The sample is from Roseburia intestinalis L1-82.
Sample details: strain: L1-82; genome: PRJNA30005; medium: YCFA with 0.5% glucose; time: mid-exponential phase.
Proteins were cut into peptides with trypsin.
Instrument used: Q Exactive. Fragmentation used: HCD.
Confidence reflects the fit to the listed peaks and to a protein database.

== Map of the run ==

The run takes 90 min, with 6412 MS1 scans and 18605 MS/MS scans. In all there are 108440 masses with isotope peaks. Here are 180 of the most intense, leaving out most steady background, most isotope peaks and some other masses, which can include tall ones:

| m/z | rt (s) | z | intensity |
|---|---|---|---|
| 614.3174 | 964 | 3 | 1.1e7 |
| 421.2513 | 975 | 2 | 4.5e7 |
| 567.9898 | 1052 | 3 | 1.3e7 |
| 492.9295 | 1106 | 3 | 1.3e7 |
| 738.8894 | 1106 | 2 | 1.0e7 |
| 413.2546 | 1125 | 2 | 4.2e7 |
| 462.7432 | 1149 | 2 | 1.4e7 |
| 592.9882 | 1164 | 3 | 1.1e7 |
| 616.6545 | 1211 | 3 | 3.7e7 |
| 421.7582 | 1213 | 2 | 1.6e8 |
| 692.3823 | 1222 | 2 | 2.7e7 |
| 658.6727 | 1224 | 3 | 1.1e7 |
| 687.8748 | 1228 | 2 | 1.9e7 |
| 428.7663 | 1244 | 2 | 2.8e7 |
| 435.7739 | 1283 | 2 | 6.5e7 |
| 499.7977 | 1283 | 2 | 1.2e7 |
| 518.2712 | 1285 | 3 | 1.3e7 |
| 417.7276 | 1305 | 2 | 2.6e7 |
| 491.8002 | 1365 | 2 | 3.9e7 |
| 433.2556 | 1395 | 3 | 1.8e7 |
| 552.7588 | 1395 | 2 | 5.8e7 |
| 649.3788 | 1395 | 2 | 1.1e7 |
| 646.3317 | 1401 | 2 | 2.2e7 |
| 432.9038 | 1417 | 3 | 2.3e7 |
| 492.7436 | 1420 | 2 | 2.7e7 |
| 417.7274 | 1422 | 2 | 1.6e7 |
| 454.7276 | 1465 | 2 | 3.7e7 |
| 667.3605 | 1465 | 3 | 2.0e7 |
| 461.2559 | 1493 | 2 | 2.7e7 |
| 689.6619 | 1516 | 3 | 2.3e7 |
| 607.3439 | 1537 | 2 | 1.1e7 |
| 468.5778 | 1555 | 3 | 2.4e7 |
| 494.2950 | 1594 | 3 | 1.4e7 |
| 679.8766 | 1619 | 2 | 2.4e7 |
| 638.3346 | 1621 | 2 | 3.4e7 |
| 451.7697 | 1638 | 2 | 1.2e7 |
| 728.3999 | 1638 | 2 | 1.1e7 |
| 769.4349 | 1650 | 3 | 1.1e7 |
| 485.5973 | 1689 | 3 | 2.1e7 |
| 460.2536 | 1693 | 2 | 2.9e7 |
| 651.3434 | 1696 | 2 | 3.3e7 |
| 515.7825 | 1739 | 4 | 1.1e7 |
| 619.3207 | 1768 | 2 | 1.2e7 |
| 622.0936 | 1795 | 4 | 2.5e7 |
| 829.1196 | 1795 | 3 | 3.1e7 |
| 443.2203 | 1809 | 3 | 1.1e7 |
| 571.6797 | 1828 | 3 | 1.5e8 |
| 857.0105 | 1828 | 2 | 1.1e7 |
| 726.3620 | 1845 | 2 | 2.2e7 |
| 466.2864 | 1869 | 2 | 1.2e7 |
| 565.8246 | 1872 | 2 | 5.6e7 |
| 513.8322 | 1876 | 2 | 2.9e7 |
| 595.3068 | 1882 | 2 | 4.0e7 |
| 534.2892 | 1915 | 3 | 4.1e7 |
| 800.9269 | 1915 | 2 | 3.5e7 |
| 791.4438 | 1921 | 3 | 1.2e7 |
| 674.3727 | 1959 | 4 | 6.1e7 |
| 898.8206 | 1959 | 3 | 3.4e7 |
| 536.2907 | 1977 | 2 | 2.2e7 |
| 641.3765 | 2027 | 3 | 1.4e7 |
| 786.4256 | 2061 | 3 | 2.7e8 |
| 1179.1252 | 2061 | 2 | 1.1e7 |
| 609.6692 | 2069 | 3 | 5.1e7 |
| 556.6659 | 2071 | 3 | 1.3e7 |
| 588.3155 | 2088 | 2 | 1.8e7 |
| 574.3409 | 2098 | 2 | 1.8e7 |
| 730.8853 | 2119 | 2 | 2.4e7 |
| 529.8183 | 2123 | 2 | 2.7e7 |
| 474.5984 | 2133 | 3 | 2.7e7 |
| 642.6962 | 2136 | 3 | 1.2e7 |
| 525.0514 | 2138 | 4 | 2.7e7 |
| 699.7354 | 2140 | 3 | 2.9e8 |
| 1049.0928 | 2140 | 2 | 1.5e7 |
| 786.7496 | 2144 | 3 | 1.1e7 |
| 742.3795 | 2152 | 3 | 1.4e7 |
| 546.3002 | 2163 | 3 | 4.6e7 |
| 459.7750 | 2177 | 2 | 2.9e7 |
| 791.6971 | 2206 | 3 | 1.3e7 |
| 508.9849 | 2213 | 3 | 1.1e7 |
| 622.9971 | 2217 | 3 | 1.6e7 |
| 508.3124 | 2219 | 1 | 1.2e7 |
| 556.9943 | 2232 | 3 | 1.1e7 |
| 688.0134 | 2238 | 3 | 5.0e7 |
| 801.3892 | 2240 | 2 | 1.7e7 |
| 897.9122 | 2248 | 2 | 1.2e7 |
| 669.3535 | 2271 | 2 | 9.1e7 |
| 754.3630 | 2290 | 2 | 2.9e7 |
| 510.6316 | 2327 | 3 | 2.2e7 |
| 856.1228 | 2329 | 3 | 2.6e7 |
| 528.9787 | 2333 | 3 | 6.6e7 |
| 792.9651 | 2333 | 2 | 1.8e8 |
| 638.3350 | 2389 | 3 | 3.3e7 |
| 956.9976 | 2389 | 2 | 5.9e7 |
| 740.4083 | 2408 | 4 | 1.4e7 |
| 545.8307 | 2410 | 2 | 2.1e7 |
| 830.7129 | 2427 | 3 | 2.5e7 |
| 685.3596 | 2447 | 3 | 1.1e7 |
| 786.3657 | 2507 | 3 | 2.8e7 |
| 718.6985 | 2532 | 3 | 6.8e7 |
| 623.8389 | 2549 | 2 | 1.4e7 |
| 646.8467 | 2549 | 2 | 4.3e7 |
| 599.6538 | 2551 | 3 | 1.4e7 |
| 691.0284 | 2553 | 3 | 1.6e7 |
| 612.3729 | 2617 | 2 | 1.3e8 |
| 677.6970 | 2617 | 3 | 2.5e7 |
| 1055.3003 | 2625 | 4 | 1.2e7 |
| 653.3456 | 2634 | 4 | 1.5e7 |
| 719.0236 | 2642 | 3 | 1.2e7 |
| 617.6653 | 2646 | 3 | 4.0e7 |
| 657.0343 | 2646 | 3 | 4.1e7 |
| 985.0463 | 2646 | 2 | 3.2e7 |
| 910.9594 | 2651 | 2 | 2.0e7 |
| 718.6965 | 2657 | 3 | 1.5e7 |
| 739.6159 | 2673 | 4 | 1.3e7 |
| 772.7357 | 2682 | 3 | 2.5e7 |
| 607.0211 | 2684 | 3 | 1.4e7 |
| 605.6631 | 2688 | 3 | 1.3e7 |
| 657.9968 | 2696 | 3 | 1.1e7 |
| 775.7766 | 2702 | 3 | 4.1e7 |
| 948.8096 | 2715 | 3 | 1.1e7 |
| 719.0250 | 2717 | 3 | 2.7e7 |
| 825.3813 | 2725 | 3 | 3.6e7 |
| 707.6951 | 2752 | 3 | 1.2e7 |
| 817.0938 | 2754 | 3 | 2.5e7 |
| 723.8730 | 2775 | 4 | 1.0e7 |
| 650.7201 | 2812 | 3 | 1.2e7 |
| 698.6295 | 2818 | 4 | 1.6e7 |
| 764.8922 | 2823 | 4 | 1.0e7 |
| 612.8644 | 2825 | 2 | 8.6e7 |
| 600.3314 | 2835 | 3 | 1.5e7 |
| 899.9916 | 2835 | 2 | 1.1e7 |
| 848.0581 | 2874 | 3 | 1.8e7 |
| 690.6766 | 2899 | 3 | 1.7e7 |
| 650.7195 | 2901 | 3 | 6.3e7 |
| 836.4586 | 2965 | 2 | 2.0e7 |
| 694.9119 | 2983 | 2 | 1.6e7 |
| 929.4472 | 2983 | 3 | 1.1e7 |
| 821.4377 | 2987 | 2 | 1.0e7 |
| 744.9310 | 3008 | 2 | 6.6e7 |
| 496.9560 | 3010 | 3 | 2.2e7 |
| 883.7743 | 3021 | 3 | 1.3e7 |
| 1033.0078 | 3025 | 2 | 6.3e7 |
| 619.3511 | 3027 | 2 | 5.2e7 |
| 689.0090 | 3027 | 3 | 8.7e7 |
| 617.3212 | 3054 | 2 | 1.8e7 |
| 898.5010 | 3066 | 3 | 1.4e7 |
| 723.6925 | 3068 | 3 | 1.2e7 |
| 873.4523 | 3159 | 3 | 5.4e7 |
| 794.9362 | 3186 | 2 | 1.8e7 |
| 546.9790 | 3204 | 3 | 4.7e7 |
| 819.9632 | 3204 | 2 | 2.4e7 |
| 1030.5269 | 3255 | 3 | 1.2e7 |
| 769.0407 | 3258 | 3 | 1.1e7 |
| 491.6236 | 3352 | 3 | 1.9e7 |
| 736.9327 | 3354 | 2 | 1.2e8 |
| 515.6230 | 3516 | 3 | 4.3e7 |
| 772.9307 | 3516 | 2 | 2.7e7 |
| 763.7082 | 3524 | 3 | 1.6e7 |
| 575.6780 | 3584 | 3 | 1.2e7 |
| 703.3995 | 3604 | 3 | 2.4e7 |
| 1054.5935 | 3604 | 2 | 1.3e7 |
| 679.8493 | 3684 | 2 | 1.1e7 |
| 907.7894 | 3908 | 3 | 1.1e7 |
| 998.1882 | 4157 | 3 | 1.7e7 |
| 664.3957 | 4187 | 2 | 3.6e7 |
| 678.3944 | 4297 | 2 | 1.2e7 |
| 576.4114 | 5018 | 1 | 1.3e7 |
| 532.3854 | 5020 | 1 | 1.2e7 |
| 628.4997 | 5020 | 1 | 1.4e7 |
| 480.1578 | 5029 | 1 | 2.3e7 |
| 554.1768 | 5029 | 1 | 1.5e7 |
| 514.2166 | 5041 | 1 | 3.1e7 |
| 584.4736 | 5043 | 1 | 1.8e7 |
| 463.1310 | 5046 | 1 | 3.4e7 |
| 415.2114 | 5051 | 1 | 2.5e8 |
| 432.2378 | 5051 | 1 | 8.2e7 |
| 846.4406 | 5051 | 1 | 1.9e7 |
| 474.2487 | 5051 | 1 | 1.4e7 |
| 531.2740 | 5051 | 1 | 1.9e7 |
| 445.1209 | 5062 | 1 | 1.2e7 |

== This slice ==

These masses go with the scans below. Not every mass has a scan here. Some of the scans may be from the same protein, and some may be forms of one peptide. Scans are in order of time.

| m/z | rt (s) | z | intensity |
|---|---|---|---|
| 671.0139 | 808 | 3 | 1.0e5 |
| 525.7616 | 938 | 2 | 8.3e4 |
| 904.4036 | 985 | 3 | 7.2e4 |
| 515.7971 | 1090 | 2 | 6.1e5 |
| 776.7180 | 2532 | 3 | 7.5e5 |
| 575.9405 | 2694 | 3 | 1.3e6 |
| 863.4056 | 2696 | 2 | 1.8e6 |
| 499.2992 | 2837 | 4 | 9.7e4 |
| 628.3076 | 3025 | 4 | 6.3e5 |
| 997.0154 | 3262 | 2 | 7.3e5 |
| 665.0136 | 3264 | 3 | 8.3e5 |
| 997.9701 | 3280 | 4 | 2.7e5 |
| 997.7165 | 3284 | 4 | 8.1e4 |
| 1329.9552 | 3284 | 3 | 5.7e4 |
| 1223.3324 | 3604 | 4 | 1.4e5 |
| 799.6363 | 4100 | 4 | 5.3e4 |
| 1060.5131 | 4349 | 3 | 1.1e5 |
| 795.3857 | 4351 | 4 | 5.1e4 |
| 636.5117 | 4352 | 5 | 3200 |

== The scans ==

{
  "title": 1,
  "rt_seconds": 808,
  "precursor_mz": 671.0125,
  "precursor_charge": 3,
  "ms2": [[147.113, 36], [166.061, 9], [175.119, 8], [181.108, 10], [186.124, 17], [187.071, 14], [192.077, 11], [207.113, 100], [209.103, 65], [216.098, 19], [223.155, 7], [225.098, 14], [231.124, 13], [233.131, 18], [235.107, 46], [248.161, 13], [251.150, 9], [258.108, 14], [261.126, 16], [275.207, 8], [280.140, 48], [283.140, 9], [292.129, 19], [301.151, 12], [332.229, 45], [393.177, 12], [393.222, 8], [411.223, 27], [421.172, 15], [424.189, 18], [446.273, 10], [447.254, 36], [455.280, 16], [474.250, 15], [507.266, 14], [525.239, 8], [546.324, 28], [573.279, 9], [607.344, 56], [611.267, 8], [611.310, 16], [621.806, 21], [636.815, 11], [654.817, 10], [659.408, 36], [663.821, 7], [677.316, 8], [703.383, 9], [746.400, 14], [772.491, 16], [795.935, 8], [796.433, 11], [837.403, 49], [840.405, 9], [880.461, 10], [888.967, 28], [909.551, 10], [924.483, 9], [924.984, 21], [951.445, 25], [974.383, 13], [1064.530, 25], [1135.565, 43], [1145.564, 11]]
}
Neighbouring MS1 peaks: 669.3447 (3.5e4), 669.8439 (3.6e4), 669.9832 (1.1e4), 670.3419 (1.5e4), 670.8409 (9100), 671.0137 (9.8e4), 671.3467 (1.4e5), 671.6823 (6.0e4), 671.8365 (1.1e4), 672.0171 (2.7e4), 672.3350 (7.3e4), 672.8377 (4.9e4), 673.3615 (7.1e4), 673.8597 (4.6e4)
Fragment annotation: no ion series assigned
ID: no confident match

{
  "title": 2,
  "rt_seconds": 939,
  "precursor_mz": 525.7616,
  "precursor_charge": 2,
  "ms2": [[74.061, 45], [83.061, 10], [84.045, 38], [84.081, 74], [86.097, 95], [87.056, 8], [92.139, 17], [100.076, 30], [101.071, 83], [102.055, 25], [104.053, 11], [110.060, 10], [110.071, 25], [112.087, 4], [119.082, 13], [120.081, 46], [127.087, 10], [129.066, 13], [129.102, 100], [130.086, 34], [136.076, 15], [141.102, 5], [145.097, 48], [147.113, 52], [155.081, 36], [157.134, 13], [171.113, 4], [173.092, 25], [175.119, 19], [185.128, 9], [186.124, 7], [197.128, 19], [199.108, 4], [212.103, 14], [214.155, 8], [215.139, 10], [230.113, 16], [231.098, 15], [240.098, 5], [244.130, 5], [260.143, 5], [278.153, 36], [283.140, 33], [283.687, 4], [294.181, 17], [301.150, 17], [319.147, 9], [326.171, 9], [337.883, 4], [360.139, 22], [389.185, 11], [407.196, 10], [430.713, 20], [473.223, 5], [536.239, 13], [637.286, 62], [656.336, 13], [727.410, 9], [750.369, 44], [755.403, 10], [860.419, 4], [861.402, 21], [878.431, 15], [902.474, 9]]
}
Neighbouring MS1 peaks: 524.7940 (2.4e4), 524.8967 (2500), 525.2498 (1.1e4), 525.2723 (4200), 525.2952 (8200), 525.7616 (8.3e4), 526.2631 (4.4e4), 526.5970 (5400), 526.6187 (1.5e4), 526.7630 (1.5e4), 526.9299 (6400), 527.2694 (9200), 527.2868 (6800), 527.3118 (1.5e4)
Fragment annotation:
74.061: immonium T
84.045: immonium E-H2O
84.081: immonium K-NH3
86.097: immonium L/I
101.071: immonium Q
102.055: immonium E
104.053: immonium M
129.102: y1-H2O+
130.086: y1-NH3+
145.097: a2+
147.113: y1+
155.081: b2-H2O+
173.092: b2+
197.128: int(IT-H2O)
212.103: int(TQ-H2O)
215.139: int(IT)
230.113: int(TQ)
231.098: int(TE)
260.143: y2-H2O+
278.153: y2+
283.140: b3-H2O+
301.150: b3+
319.147: y5++
360.139: int(TEE)
389.185: y3-H2O+
407.196: y3+
430.713: y7-H2O++
473.223: int(ITEE)
536.239: y4+
637.286: y5+
750.369: y6+
860.419: y7-H2O+
861.402: y7-NH3+
878.431: y7+
ID: ATQITEEMK (0.99)
Source protein: Malic enzyme, NAD binding domain protein (ROSINTL182_06812, C7GA82)

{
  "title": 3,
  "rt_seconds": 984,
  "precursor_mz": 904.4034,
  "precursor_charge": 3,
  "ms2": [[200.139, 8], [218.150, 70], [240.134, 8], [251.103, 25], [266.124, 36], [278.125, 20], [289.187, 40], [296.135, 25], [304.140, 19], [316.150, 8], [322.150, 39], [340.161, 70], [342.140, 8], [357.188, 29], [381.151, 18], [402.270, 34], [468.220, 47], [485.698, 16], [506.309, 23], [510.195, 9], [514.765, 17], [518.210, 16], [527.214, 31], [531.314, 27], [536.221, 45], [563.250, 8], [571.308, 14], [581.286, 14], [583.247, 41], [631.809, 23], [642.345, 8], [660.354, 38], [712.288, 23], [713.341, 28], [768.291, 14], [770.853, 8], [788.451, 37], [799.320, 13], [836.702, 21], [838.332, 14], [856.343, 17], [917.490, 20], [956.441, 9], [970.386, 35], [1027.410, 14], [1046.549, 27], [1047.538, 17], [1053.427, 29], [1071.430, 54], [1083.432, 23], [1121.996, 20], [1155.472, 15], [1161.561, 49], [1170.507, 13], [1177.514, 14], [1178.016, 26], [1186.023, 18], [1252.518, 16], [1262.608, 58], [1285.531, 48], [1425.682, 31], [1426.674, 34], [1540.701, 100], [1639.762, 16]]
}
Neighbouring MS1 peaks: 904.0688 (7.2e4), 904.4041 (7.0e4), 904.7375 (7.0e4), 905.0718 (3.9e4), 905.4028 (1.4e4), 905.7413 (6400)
Fragment annotation:
200.139: y2-H2O+
218.150: y2+
266.124: int(HQ)
289.187: y3+
316.150: int(TVD)
322.150: b3-H2O+
340.161: b3+
381.151: int(HQD)
402.270: y4+
468.220: b4+
485.698: b9++
510.195: int(HQDE)
514.765: y9-H2O++
527.214: b10-H2O++
531.314: y5+
536.221: b10++
581.286: y10++
583.247: b5+
631.809: y11++
642.345: y6-H2O+
660.354: y6+
712.288: b6+
713.341: y12++
770.853: y13++
788.451: y7+
799.320: b7+
836.702: y22+++
838.332: b8-H2O+
856.343: b8+
917.490: y8+
956.441: y17++
970.386: b9+
1053.427: b10-H2O+
1071.430: b10+
1121.996: y20++
1161.561: y10+
1170.507: b11+
1177.514: y21-NH3++
1178.016: y21-NH3++ isotope
1186.023: y21++
1262.608: y11+
1285.531: b12+
1425.682: y12+
1426.674: y12+ isotope
1540.701: y13+
1639.762: y14+
ID: TTHQDESGNTVDYTDEEKEELAAK selected as M+1 (0.99)
Source protein: PpiC domain-containing protein (RIL182_03469, A0AAQ2Z7Y4)

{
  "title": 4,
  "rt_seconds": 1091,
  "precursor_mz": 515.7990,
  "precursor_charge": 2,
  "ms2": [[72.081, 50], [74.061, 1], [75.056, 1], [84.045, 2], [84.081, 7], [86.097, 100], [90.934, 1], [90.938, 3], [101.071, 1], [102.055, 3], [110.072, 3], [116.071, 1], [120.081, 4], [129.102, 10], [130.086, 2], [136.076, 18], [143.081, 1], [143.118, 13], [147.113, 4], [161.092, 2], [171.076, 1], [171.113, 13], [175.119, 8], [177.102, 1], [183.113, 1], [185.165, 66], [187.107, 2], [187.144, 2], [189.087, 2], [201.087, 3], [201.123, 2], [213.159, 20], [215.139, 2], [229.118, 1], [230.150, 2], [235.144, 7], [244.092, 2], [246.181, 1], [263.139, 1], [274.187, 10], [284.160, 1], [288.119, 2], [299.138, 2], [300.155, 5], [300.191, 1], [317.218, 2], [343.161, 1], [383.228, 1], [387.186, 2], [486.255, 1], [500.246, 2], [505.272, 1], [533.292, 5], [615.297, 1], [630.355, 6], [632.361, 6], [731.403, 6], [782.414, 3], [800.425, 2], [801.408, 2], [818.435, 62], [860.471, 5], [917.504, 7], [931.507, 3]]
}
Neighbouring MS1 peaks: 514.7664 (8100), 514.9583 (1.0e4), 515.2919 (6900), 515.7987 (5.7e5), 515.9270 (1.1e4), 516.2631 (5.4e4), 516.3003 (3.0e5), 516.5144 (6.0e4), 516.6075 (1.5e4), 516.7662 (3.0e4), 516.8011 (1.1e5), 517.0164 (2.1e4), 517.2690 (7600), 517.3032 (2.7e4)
Fragment annotation:
72.081: immonium V
84.045: immonium E-H2O
84.081: immonium K-NH3
102.055: immonium E
129.102: y1-H2O+
130.086: y1-NH3+
143.118: a2+
147.113: y1+
171.113: b2+
246.181: y2+
288.119: int(SEA)
300.155: b3+
300.191: y3-NH3+
317.218: y3+
387.186: int(VSEA)
533.292: y5+
632.361: y6+
860.471: y8+
931.507: y9+
ID: VAEVVSEAVK (0.90)
Source protein: Malic enzyme, NAD binding domain protein (ROSINTL182_06812, C7GA82)
Apparently also in the isolation window: IVSTINEVR/2 at m/z 515.80, with y1+ 175.119, b2+ 213.159, y2+ 274.187, y5+ 630.355, y6+ 731.403, y7+ 818.435, y8+ 917.504

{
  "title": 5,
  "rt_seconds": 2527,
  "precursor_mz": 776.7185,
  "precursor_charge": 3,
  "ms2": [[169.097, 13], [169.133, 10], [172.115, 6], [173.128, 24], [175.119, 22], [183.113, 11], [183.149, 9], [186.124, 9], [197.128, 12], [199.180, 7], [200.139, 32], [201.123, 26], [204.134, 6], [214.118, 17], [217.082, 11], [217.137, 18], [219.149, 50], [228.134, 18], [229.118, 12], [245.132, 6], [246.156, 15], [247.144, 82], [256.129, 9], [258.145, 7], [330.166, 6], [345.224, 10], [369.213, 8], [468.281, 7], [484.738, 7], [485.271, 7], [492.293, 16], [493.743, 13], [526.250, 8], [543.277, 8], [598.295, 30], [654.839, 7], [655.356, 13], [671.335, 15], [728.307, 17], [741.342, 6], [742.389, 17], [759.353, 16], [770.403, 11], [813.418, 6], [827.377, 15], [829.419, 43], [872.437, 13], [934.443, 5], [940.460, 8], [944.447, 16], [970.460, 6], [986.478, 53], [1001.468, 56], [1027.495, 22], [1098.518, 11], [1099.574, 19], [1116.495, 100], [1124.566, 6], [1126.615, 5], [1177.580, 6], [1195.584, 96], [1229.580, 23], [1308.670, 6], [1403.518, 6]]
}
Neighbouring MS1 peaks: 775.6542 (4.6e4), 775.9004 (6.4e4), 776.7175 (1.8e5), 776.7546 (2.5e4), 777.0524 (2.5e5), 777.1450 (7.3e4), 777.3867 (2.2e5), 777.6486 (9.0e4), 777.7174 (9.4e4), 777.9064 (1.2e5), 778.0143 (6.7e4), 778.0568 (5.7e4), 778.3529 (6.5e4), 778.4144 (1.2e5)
Fragment annotation:
173.128: int(VT-CO)
175.119: y1+
183.113: int(VT-H2O)
200.139: a2+
201.123: int(VT)
217.082: int(TD)
219.149: int(FV-CO)
228.134: b2+
229.118: int(EV)
246.156: y2+
247.144: int(FV)
258.145: int(KE)
330.166: int(EVT)
345.224: y3+
484.738: b9-H2O++
485.271: b4+
492.293: y4+
493.743: b9++
655.356: y5+
671.335: b6+
742.389: y6+
770.403: b7+
829.419: y7+
944.447: y8+
986.478: b9+
1001.468: y9+
1116.495: y10+
1229.580: y11+
ID: NLKEGEVTDLIDGDSSYFVAR (0.99)
Source protein: PpiC domain-containing protein (RIL182_03469, A0AAQ2Z7Y4)

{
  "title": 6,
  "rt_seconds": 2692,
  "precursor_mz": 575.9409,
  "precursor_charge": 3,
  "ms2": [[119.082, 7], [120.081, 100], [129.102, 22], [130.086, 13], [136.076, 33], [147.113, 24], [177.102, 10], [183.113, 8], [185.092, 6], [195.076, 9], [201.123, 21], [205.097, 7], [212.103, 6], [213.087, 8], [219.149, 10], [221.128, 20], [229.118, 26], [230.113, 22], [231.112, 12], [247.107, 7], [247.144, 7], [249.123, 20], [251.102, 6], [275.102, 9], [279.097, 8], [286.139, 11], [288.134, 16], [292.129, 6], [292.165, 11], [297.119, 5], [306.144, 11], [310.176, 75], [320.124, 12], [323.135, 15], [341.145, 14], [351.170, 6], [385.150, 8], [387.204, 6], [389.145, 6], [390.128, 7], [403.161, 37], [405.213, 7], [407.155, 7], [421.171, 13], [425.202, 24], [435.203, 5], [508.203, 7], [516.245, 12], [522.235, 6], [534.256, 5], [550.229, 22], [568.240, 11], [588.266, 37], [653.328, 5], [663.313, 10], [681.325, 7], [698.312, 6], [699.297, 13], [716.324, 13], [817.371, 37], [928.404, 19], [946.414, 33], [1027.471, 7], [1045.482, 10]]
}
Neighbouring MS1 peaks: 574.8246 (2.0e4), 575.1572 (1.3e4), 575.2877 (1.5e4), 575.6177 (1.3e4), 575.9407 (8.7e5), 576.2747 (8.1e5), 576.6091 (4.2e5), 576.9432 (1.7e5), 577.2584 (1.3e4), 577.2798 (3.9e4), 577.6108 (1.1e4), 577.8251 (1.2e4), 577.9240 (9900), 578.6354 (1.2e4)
Fragment annotation:
120.081: immonium F
129.102: y1-H2O+
130.086: y1-NH3+
136.076: immonium Y
147.113: y1+
177.102: int(GF-CO)
201.123: int(VE-CO)
205.097: int(GF)
212.103: int(TQ-H2O)
219.149: int(FV-CO)
221.128: int(FT-CO)
229.118: int(VE)
230.113: int(TQ)
231.112: int(FT-H2O)
247.144: int(FV)
249.123: int(FT)
251.102: int(YD-CO)
279.097: int(YD)
288.134: int(GFT-H2O)
292.129: int(QY)
292.165: y2-H2O+
306.144: int(GFT)
310.176: y2+
407.155: int(QYD)
425.202: y3+
508.203: int(TQYD)
516.245: b5-NH3+
588.266: y4+
663.313: b6-NH3+
698.312: y5-H2O+
699.297: y5-NH3+
716.324: y5+
817.371: y6+
928.404: y7-H2O+
946.414: y7+
1027.471: y8-H2O+
1045.482: y8+
ID: INGFTFVETQYDYK selected as M+1 (0.90)
Source protein: GGGtGRT protein (RIL182_01792, C7GFG3)

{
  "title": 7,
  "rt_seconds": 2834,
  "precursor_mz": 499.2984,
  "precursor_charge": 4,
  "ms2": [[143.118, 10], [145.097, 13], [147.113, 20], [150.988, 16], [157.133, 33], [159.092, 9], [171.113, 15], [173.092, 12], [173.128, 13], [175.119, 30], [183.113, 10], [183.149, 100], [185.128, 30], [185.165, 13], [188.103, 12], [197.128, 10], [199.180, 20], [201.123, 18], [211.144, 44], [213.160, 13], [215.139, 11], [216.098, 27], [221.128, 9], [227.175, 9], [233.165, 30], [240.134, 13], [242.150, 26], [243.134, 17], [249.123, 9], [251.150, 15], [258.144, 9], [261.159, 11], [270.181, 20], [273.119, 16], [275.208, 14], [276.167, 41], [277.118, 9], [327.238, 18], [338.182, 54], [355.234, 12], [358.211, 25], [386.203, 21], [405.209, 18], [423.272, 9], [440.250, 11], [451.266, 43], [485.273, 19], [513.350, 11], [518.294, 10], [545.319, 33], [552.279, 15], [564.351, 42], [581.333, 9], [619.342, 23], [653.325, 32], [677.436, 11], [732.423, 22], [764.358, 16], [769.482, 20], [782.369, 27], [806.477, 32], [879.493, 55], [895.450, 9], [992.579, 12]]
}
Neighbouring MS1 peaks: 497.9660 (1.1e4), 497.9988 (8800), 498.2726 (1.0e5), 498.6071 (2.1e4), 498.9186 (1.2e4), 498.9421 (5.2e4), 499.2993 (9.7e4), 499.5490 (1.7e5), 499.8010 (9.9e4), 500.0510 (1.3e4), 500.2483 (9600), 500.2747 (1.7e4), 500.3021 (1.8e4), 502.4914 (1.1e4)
Fragment annotation:
147.113: y1+
173.128: a2+
183.113: b2-H2O+
201.123: b2+
275.208: y2+
338.182: b3+
358.211: int(PIF)
423.272: a4+
440.250: y7++
451.266: b4+
518.294: y4+
545.319: y9++
564.351: b5+
619.342: y5+
677.436: b6+
732.423: y6+
806.477: b7+
879.493: y7+
992.579: y8+
ID: SLHLILEVPIFLTNEKK (0.99)
Source protein: GTP pyrophosphokinase YwaC (ywaC_4, C7GDT4)
Apparently also in the isolation window: NTGLVIIETFETR/3 at m/z 498.27, with y1+ 175.119, b2+ 216.098, b3+ 273.119, y2+ 276.167, b4+ 386.203, y3+ 405.209, b5+ 485.273, y4+ 552.279, y5+ 653.325, y6+ 782.369, y7+ 895.450

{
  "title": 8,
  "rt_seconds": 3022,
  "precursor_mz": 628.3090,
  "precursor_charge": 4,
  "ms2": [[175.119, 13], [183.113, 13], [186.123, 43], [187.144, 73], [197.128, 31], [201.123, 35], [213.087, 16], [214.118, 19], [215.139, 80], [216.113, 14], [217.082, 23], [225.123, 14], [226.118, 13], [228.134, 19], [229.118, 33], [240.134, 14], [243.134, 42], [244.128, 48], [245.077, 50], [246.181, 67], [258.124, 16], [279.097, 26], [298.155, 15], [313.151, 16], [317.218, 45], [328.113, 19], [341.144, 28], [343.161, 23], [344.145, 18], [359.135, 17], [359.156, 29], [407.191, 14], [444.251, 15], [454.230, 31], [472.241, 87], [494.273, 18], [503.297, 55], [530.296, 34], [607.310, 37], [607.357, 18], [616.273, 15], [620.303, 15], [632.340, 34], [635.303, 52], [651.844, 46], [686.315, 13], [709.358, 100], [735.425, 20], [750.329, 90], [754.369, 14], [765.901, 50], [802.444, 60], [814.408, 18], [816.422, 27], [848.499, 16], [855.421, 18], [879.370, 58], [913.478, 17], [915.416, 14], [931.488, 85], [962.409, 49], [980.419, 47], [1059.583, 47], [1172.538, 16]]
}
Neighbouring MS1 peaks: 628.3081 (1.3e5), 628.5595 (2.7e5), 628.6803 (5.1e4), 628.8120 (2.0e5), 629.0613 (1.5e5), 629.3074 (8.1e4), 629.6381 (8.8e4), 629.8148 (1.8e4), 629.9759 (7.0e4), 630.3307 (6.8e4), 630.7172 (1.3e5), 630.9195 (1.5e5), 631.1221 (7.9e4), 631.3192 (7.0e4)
Fragment annotation:
187.144: int(TL-CO)
197.128: int(TL-H2O)
201.123: int(DL-CO)
215.139: int(TL)
217.082: int(DE-CO)
225.123: int(IE-H2O)
226.118: b2-H2O+
229.118: int(DL)
243.134: int(IE)
244.128: b2+
245.077: int(DE)
246.181: y2+
258.124: int(WA)
279.097: int(YD)
317.218: y3+
341.144: b3-H2O+
344.145: int(DDL)
359.135: int(DGW)
359.156: b3+
454.230: b4-H2O+
472.241: b4+
503.297: y4+
530.296: y9++
607.310: a5+
632.340: y5+
635.303: b5+
651.844: y11++
709.358: y12++
750.329: b6+
765.901: y13++
802.444: y7+
816.422: y14++
879.370: b7+
913.478: y8-H2O+
931.488: y8+
962.409: b8-H2O+
980.419: b8+
1059.583: y9+
ID: KDDLYDETLDGWKEGIEWAVK (0.99)
Source protein: PpiC domain-containing protein (RIL182_03469, A0AAQ2Z7Y4)

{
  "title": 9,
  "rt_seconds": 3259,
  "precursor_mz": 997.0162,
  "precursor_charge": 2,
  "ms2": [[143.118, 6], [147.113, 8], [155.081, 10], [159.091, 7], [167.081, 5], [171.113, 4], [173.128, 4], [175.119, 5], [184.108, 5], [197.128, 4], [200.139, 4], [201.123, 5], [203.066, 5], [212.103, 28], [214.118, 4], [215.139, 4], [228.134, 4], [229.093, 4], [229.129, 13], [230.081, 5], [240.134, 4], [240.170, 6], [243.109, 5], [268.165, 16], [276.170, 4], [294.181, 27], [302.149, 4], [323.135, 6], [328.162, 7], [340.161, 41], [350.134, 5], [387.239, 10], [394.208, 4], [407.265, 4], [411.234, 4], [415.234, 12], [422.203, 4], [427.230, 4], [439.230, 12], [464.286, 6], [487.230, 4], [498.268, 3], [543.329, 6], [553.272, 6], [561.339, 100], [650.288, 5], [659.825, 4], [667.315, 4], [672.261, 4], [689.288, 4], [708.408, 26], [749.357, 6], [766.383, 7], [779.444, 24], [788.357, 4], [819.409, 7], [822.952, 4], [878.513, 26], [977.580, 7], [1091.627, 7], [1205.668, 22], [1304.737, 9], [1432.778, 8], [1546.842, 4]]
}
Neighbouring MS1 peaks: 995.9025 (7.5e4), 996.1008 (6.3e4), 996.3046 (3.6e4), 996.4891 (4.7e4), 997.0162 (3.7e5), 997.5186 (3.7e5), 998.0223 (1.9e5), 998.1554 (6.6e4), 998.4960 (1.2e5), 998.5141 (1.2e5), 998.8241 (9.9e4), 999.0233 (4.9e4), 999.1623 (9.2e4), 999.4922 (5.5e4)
Fragment annotation:
143.118: int(VA-CO)
147.113: y1+
155.081: int(PG)
171.113: int(VA)
184.108: int(PN-CO)
200.139: int(QV-CO)
203.066: b2+
212.103: int(PN)
214.118: int(VN)
228.134: int(QV)
229.093: int(NN)
243.109: int(NQ)
268.165: int(PGI)
276.170: y2-H2O+
294.181: y2+
302.149: int(FPG)
328.162: int(VNN)
340.161: int(PNQ)
350.134: b3+
407.265: y3+
415.234: int(VAFP)
427.230: int(VNNV)
439.230: int(PNQV)
464.286: y4+
487.230: int(FPNQ)
553.272: int(PNQVN)
561.339: y5+
667.315: int(PNQVNN)
672.261: b6-NH3+
689.288: b6+
708.408: y6+
779.444: y7+
788.357: b7+
878.513: y8+
977.580: y9+
1091.627: y10+
1205.668: y11+
1304.737: y12+
1546.842: y14+
ID: SDFPNQVNNVVAFPGIFK (0.99)
Source protein: Malic enzyme, NAD binding domain protein (ROSINTL182_06812, C7GA82)

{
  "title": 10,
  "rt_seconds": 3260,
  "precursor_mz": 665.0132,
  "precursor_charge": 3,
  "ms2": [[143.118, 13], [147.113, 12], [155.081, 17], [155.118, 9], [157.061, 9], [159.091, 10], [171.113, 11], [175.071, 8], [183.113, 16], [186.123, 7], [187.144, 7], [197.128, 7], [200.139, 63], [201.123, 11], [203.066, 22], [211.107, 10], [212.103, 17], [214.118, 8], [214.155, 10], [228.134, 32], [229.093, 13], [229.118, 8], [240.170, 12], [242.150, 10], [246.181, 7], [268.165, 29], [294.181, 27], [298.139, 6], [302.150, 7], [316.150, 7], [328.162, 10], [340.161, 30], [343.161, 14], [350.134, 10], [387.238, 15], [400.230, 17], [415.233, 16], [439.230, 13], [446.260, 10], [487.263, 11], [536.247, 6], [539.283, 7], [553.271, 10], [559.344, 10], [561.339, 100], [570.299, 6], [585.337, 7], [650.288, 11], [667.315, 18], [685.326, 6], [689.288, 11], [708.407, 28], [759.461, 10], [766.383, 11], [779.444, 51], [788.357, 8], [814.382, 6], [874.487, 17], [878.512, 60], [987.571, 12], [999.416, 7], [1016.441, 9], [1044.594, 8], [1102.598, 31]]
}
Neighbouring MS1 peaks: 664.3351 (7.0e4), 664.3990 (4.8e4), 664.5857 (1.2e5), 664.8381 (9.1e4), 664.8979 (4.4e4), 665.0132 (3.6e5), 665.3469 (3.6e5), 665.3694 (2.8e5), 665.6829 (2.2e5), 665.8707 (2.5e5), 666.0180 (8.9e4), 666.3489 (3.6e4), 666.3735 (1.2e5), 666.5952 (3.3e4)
Same neutral mass as scan 9, at another charge and at about the same time. Shared peaks include scan 9's b6+, b7+, y1+, y2+, y5+, y6+, y7+ and y8+.
Fragment annotation:
147.113: y1+
175.071: a2+
203.066: b2+
268.165: int(PGI)
294.181: y2+
302.150: int(FPG)
328.162: int(VNN)
340.161: int(PNQ)
350.134: b3+
415.233: int(VAFP)
439.230: int(PNQV)
553.271: int(PNQVN)
561.339: y5+
667.315: int(PNQVNN)
689.288: b6+
708.407: y6+
779.444: y7+
788.357: b7+
878.512: y8+
999.416: b9-NH3+
1016.441: b9+
ID: SDFPNQVNNVVAFPGIFK (0.99)
Source protein: Malic enzyme, NAD binding domain protein (ROSINTL182_06812, C7GA82)

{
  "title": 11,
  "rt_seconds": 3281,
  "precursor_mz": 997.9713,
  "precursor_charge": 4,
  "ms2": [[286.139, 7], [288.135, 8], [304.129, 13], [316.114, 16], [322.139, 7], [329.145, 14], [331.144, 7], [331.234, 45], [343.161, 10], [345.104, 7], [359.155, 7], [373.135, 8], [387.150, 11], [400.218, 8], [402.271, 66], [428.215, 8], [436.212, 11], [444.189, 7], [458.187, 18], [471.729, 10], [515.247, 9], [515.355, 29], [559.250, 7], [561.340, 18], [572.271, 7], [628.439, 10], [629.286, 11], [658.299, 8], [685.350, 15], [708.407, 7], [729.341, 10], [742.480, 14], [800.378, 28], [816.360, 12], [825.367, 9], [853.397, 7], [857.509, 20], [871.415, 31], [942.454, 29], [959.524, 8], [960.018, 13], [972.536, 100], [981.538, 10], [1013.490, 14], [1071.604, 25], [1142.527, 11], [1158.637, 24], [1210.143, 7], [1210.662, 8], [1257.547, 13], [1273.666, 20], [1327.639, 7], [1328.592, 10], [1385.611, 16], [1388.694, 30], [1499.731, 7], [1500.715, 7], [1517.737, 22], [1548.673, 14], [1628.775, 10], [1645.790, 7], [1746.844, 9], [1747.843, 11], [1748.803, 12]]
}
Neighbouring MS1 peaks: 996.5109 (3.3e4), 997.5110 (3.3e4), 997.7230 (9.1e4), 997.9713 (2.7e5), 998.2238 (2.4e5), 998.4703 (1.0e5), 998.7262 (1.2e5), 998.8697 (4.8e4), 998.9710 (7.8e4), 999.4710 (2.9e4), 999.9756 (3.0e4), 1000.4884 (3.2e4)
Fragment annotation:
286.139: int(DGL)
304.129: int(GYT-H2O)
316.114: int(AED)
322.139: int(GYT)
329.145: int(DAAA)
331.234: y3+
343.161: int(DNL)
345.104: int(DDN)
359.155: int(TQE)
373.135: int(QED)
387.150: int(AAED)
400.218: b4+
402.271: y4+
436.212: b9++
458.187: int(DDNL)
471.729: b10++
515.247: b5+
515.355: y5+
572.271: b6+
628.439: y6+
629.286: b13++
685.350: b7+
742.480: y7+
800.378: b8+
816.360: b17-H2O++
825.367: b17++
853.397: b9-H2O+
857.509: y8+
871.415: b9+
942.454: b10+
972.536: y9+
1013.490: b11+
1071.604: y10+
1142.527: b12+
1158.637: y11+
1257.547: b13+
1273.666: y12+
1328.592: b14+
1385.611: b15+
1388.694: y13+
1499.731: y14-H2O+
1500.715: y14-NH3+
1517.737: y14+
1548.673: b16+
1628.775: y15-NH3+
1645.790: y15+
1746.844: y16+
1747.843: y16+ isotope
1748.803: b18+
ID: AAKEDGLDAAAEDAGYTVSTGTFTQEDDSVDDNLLAALK selected as M+1 (0.99)
Source protein: PpiC domain-containing protein (RIL182_03469, A0AAQ2Z7Y4)

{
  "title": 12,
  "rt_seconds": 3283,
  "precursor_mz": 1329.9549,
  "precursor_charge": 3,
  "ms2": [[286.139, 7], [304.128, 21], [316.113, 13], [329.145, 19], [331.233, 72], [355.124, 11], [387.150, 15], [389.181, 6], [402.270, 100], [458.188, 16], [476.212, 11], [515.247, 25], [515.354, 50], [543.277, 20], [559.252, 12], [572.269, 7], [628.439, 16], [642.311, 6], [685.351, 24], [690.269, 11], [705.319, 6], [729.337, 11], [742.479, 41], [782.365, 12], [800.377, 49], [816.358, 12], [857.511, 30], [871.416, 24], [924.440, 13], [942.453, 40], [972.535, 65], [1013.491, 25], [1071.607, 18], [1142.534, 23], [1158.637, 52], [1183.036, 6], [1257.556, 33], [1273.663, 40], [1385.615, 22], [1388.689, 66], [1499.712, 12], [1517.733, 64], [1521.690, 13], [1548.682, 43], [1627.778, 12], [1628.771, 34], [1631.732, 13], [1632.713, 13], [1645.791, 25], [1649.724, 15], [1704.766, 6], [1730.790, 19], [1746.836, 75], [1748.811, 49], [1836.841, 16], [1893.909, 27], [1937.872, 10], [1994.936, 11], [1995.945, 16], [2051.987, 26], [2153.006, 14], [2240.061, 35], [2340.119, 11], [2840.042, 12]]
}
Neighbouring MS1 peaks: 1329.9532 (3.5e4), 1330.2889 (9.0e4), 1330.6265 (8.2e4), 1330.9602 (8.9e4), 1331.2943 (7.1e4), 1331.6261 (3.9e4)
Fragment annotation:
286.139: int(DGL)
316.113: int(AED)
329.145: int(DAAA)
331.233: y3+
387.150: int(AAED)
402.270: y4+
458.188: int(DDNL)
515.247: b5+
515.354: y5+
572.269: b6+
628.439: y6+
685.351: b7+
742.479: y7+
782.365: b8-H2O+
800.377: b8+
816.358: b17-H2O++
857.511: y8+
871.416: b9+
924.440: b10-H2O+
942.453: b10+
972.535: y9+
1013.491: b11+
1071.607: y10+
1142.534: b12+
1158.637: y11+
1257.556: b13+
1273.663: y12+
1385.615: b15+
1388.689: y13+
1499.712: y14-H2O+
1517.733: y14+
1548.682: b16+
1627.778: y15-H2O+
1628.771: y15-NH3+
1631.732: b17-H2O+
1632.713: b17-NH3+
1645.791: y15+
1649.724: b17+
1730.790: b18-H2O+
1746.836: y16+
1748.811: b18+
1893.909: y17+
2051.987: y19+
2153.006: y20+
2240.061: y21+
ID: AAKEDGLDAAAEDAGYTVSTGTFTQEDDSVDDNLLAALK (0.99)
Source protein: PpiC domain-containing protein (RIL182_03469, A0AAQ2Z7Y4)

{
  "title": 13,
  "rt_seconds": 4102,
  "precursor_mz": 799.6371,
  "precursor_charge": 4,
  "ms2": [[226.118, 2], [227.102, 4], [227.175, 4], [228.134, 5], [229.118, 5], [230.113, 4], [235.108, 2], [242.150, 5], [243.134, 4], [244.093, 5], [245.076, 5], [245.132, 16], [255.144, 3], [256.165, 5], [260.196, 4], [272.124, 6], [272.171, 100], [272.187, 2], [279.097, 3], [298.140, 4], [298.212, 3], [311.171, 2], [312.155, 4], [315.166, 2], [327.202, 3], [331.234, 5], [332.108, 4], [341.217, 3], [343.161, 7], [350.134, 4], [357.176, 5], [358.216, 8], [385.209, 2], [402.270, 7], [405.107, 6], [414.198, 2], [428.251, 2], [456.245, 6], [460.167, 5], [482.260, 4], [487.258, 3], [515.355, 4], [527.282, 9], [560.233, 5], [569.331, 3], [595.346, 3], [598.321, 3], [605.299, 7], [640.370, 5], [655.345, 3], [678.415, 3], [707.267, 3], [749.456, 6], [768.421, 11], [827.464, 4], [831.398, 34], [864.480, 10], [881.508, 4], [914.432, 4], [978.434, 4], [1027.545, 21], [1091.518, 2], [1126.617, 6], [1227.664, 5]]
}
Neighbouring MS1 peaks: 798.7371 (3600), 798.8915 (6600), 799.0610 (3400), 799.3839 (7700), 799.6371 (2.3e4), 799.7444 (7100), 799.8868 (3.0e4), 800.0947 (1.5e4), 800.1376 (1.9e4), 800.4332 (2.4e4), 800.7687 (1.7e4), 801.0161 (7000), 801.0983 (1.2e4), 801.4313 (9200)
Fragment annotation:
227.102: int(PE)
242.150: int(QL)
244.093: int(DQ)
245.076: int(ED)
255.144: y2-NH3+
256.165: b3+
272.124: int(AAE)
272.171: y2+
298.140: int(PEA)
327.202: b4+
332.108: int(SED)
341.217: int(AGLV)
343.161: int(AAAE)
357.176: int(DQL)
385.209: int(AEAI)
405.107: int(C(cam)DE)
428.251: a5+
456.245: b5+
460.167: int(SEDQ)
527.282: b6+
560.233: int(PEAFD)
605.299: y5+
640.370: b7+
768.421: b9+
831.398: y7+
881.508: b10+
914.432: y8-CH4SO+
978.434: y8+
1091.518: y9+
ID: LAAAEAIAGLVSEDQLC(cam)DEFIM(ox)PEAFDPR selected as M+1 (0.90)
Source protein: Malic enzyme, NAD binding domain protein (ROSINTL182_06812, C7GA82)

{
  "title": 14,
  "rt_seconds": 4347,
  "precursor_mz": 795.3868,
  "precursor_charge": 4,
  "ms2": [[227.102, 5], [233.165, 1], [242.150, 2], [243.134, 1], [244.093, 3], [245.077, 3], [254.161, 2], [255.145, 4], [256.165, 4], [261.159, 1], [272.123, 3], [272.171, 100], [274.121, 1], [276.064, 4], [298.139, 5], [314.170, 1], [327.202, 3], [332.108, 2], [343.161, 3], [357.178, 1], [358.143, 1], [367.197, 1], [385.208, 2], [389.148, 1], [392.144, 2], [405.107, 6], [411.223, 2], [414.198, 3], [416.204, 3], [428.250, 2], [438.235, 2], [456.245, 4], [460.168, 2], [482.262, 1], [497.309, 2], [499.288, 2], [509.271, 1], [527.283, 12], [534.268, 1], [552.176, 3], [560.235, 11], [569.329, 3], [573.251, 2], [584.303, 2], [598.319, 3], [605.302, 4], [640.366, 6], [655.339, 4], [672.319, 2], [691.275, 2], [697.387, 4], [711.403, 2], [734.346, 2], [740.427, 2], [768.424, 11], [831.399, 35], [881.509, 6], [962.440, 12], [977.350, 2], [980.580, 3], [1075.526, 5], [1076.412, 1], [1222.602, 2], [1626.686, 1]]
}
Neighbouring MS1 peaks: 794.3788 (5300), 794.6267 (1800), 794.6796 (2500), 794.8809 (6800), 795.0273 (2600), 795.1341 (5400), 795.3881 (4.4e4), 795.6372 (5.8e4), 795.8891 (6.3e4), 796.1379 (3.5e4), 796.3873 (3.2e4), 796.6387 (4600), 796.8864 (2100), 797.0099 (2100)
Fragment annotation:
227.102: int(PE)
233.165: int(FI-CO)
242.150: int(QL)
244.093: int(DQ)
245.077: int(ED)
254.161: y2-H2O+
255.145: y2-NH3+
256.165: b3+
261.159: int(FI)
272.123: int(AAE)
272.171: y2+
274.121: int(LC(cam))
276.064: int(C(cam)D)
298.139: int(PEA)
314.170: int(EAI)
327.202: b4+
332.108: int(SED)
343.161: int(AAAE)
357.178: int(DQL)
358.143: int(MPE)
385.208: int(AEAI)
389.148: int(LC(cam)D)
392.144: int(DEF)
405.107: int(C(cam)DE)
416.204: y7++
428.250: a5+
438.235: b5-H2O+
456.245: b5+
460.168: int(SEDQ)
499.288: a6+
509.271: b6-H2O+
527.283: b6+
534.268: y4+
552.176: int(C(cam)DEF)
560.235: int(PEAFD)
605.302: y5+
640.366: b7+
711.403: b8+
734.346: y6+
740.427: a9+
768.424: b9+
831.399: y7+
881.509: b10+
962.440: y8+
980.580: b11+
1075.526: y9+
1222.602: y10+
1626.686: y13+
ID: LAAAEAIAGLVSEDQLC(cam)DEFIMPEAFDPR (0.99)
Source protein: Malic enzyme, NAD binding domain protein (ROSINTL182_06812, C7GA82)

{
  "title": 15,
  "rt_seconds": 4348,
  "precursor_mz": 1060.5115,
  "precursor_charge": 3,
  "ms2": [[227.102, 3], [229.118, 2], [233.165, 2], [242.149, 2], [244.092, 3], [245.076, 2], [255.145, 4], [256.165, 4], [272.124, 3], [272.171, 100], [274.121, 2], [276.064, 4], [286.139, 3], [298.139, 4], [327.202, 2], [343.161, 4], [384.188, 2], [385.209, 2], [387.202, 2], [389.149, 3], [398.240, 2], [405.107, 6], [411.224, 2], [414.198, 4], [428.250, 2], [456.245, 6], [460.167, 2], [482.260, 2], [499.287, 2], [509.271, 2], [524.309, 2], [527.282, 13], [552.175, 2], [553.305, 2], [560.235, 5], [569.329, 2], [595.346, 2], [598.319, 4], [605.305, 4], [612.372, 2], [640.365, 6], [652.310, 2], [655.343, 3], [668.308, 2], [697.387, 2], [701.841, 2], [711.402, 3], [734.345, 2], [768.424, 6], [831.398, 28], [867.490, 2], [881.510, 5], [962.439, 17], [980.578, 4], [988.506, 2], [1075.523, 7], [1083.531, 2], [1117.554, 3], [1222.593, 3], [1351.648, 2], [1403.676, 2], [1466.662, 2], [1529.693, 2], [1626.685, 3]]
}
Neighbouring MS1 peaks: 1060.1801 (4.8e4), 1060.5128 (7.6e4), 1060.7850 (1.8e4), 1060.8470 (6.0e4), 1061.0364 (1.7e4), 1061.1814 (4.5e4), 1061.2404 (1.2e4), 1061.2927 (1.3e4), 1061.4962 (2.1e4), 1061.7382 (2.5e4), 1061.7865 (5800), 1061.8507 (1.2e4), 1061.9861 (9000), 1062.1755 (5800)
Fragment annotation:
227.102: int(PE)
242.149: int(QL)
244.092: int(DQ)
245.076: int(ED)
255.145: y2-NH3+
256.165: b3+
272.124: int(AAE)
272.171: y2+
274.121: int(LC(cam))
276.064: int(C(cam)D)
298.139: int(PEA)
327.202: b4+
343.161: int(AAAE)
385.209: int(AEAI)
387.202: y3+
389.149: int(LC(cam)D)
405.107: int(C(cam)DE)
428.250: a5+
456.245: b5+
460.167: int(SEDQ)
499.287: a6+
509.271: b6-H2O+
527.282: b6+
552.175: int(C(cam)DEF)
560.235: int(PEAFD)
605.305: y5+
612.372: a7+
640.365: b7+
711.402: b8+
734.345: y6+
768.424: b9+
831.398: y7+
881.510: b10+
962.439: y8+
980.578: b11+
1075.523: y9+
1222.593: y10+
1466.662: y12+
1626.685: y13+
ID: LAAAEAIAGLVSEDQLC(cam)DEFIMPEAFDPR selected as M+1 (0.98)
Source protein: Malic enzyme, NAD binding domain protein (ROSINTL182_06812, C7GA82)

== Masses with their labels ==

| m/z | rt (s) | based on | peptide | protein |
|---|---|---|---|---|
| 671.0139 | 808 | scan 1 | no label | - |
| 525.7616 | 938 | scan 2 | ATQITEEMK | Malic enzyme, NAD binding domain protein (C7GA82) |
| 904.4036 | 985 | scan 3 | TTHQDESGNTVDYTDEEKEELAAK selected as M+1 | PpiC domain-containing protein (A0AAQ2Z7Y4) |
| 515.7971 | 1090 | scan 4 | VAEVVSEAVK | Malic enzyme, NAD binding domain protein (C7GA82) |
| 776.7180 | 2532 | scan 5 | NLKEGEVTDLIDGDSSYFVAR | PpiC domain-containing protein (A0AAQ2Z7Y4) |
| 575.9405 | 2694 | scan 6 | INGFTFVETQYDYK selected as M+1 | GGGtGRT protein (C7GFG3) |
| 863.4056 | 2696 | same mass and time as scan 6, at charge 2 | INGFTFVETQYDYK selected as M+1 | GGGtGRT protein (C7GFG3) |
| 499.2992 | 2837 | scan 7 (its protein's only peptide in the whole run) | SLHLILEVPIFLTNEKK | GTP pyrophosphokinase YwaC (C7GDT4) (rests on one peptide) |
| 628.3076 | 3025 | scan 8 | KDDLYDETLDGWKEGIEWAVK | PpiC domain-containing protein (A0AAQ2Z7Y4) |
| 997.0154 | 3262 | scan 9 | SDFPNQVNNVVAFPGIFK | Malic enzyme, NAD binding domain protein (C7GA82) |
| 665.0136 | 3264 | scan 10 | SDFPNQVNNVVAFPGIFK | Malic enzyme, NAD binding domain protein (C7GA82) |
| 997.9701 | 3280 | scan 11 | AAKEDGLDAAAEDAGYTVSTGTFTQEDDSVDDNLLAALK selected as M+1 | PpiC domain-containing protein (A0AAQ2Z7Y4) |
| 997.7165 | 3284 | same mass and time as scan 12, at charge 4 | AAKEDGLDAAAEDAGYTVSTGTFTQEDDSVDDNLLAALK | PpiC domain-containing protein (A0AAQ2Z7Y4) |
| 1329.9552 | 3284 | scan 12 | AAKEDGLDAAAEDAGYTVSTGTFTQEDDSVDDNLLAALK | PpiC domain-containing protein (A0AAQ2Z7Y4) |
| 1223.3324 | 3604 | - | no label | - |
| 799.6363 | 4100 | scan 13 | LAAAEAIAGLVSEDQLC(cam)DEFIM(ox)PEAFDPR selected as M+1 | Malic enzyme, NAD binding domain protein (C7GA82) |
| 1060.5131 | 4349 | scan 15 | LAAAEAIAGLVSEDQLC(cam)DEFIMPEAFDPR selected as M+1 | Malic enzyme, NAD binding domain protein (C7GA82) |
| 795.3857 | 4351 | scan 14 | LAAAEAIAGLVSEDQLC(cam)DEFIMPEAFDPR | Malic enzyme, NAD binding domain protein (C7GA82) |
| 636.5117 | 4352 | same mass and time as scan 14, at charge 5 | LAAAEAIAGLVSEDQLC(cam)DEFIMPEAFDPR | Malic enzyme, NAD binding domain protein (C7GA82) |

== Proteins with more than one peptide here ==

- Scans 2, 4, 9, 10, 13, 14 and 15: 4 peptides of Malic enzyme, NAD binding domain protein (ROSINTL182_06812, C7GA82). These scans cover residues 310-327 and 334-381 of its 385 residues.
- Scans 3, 5, 8, 11 and 12: 4 peptides of PpiC domain-containing protein (RIL182_03469, A0AAQ2Z7Y4). These scans cover residues 186-209, 216-275 and 297-317 of its 347 residues.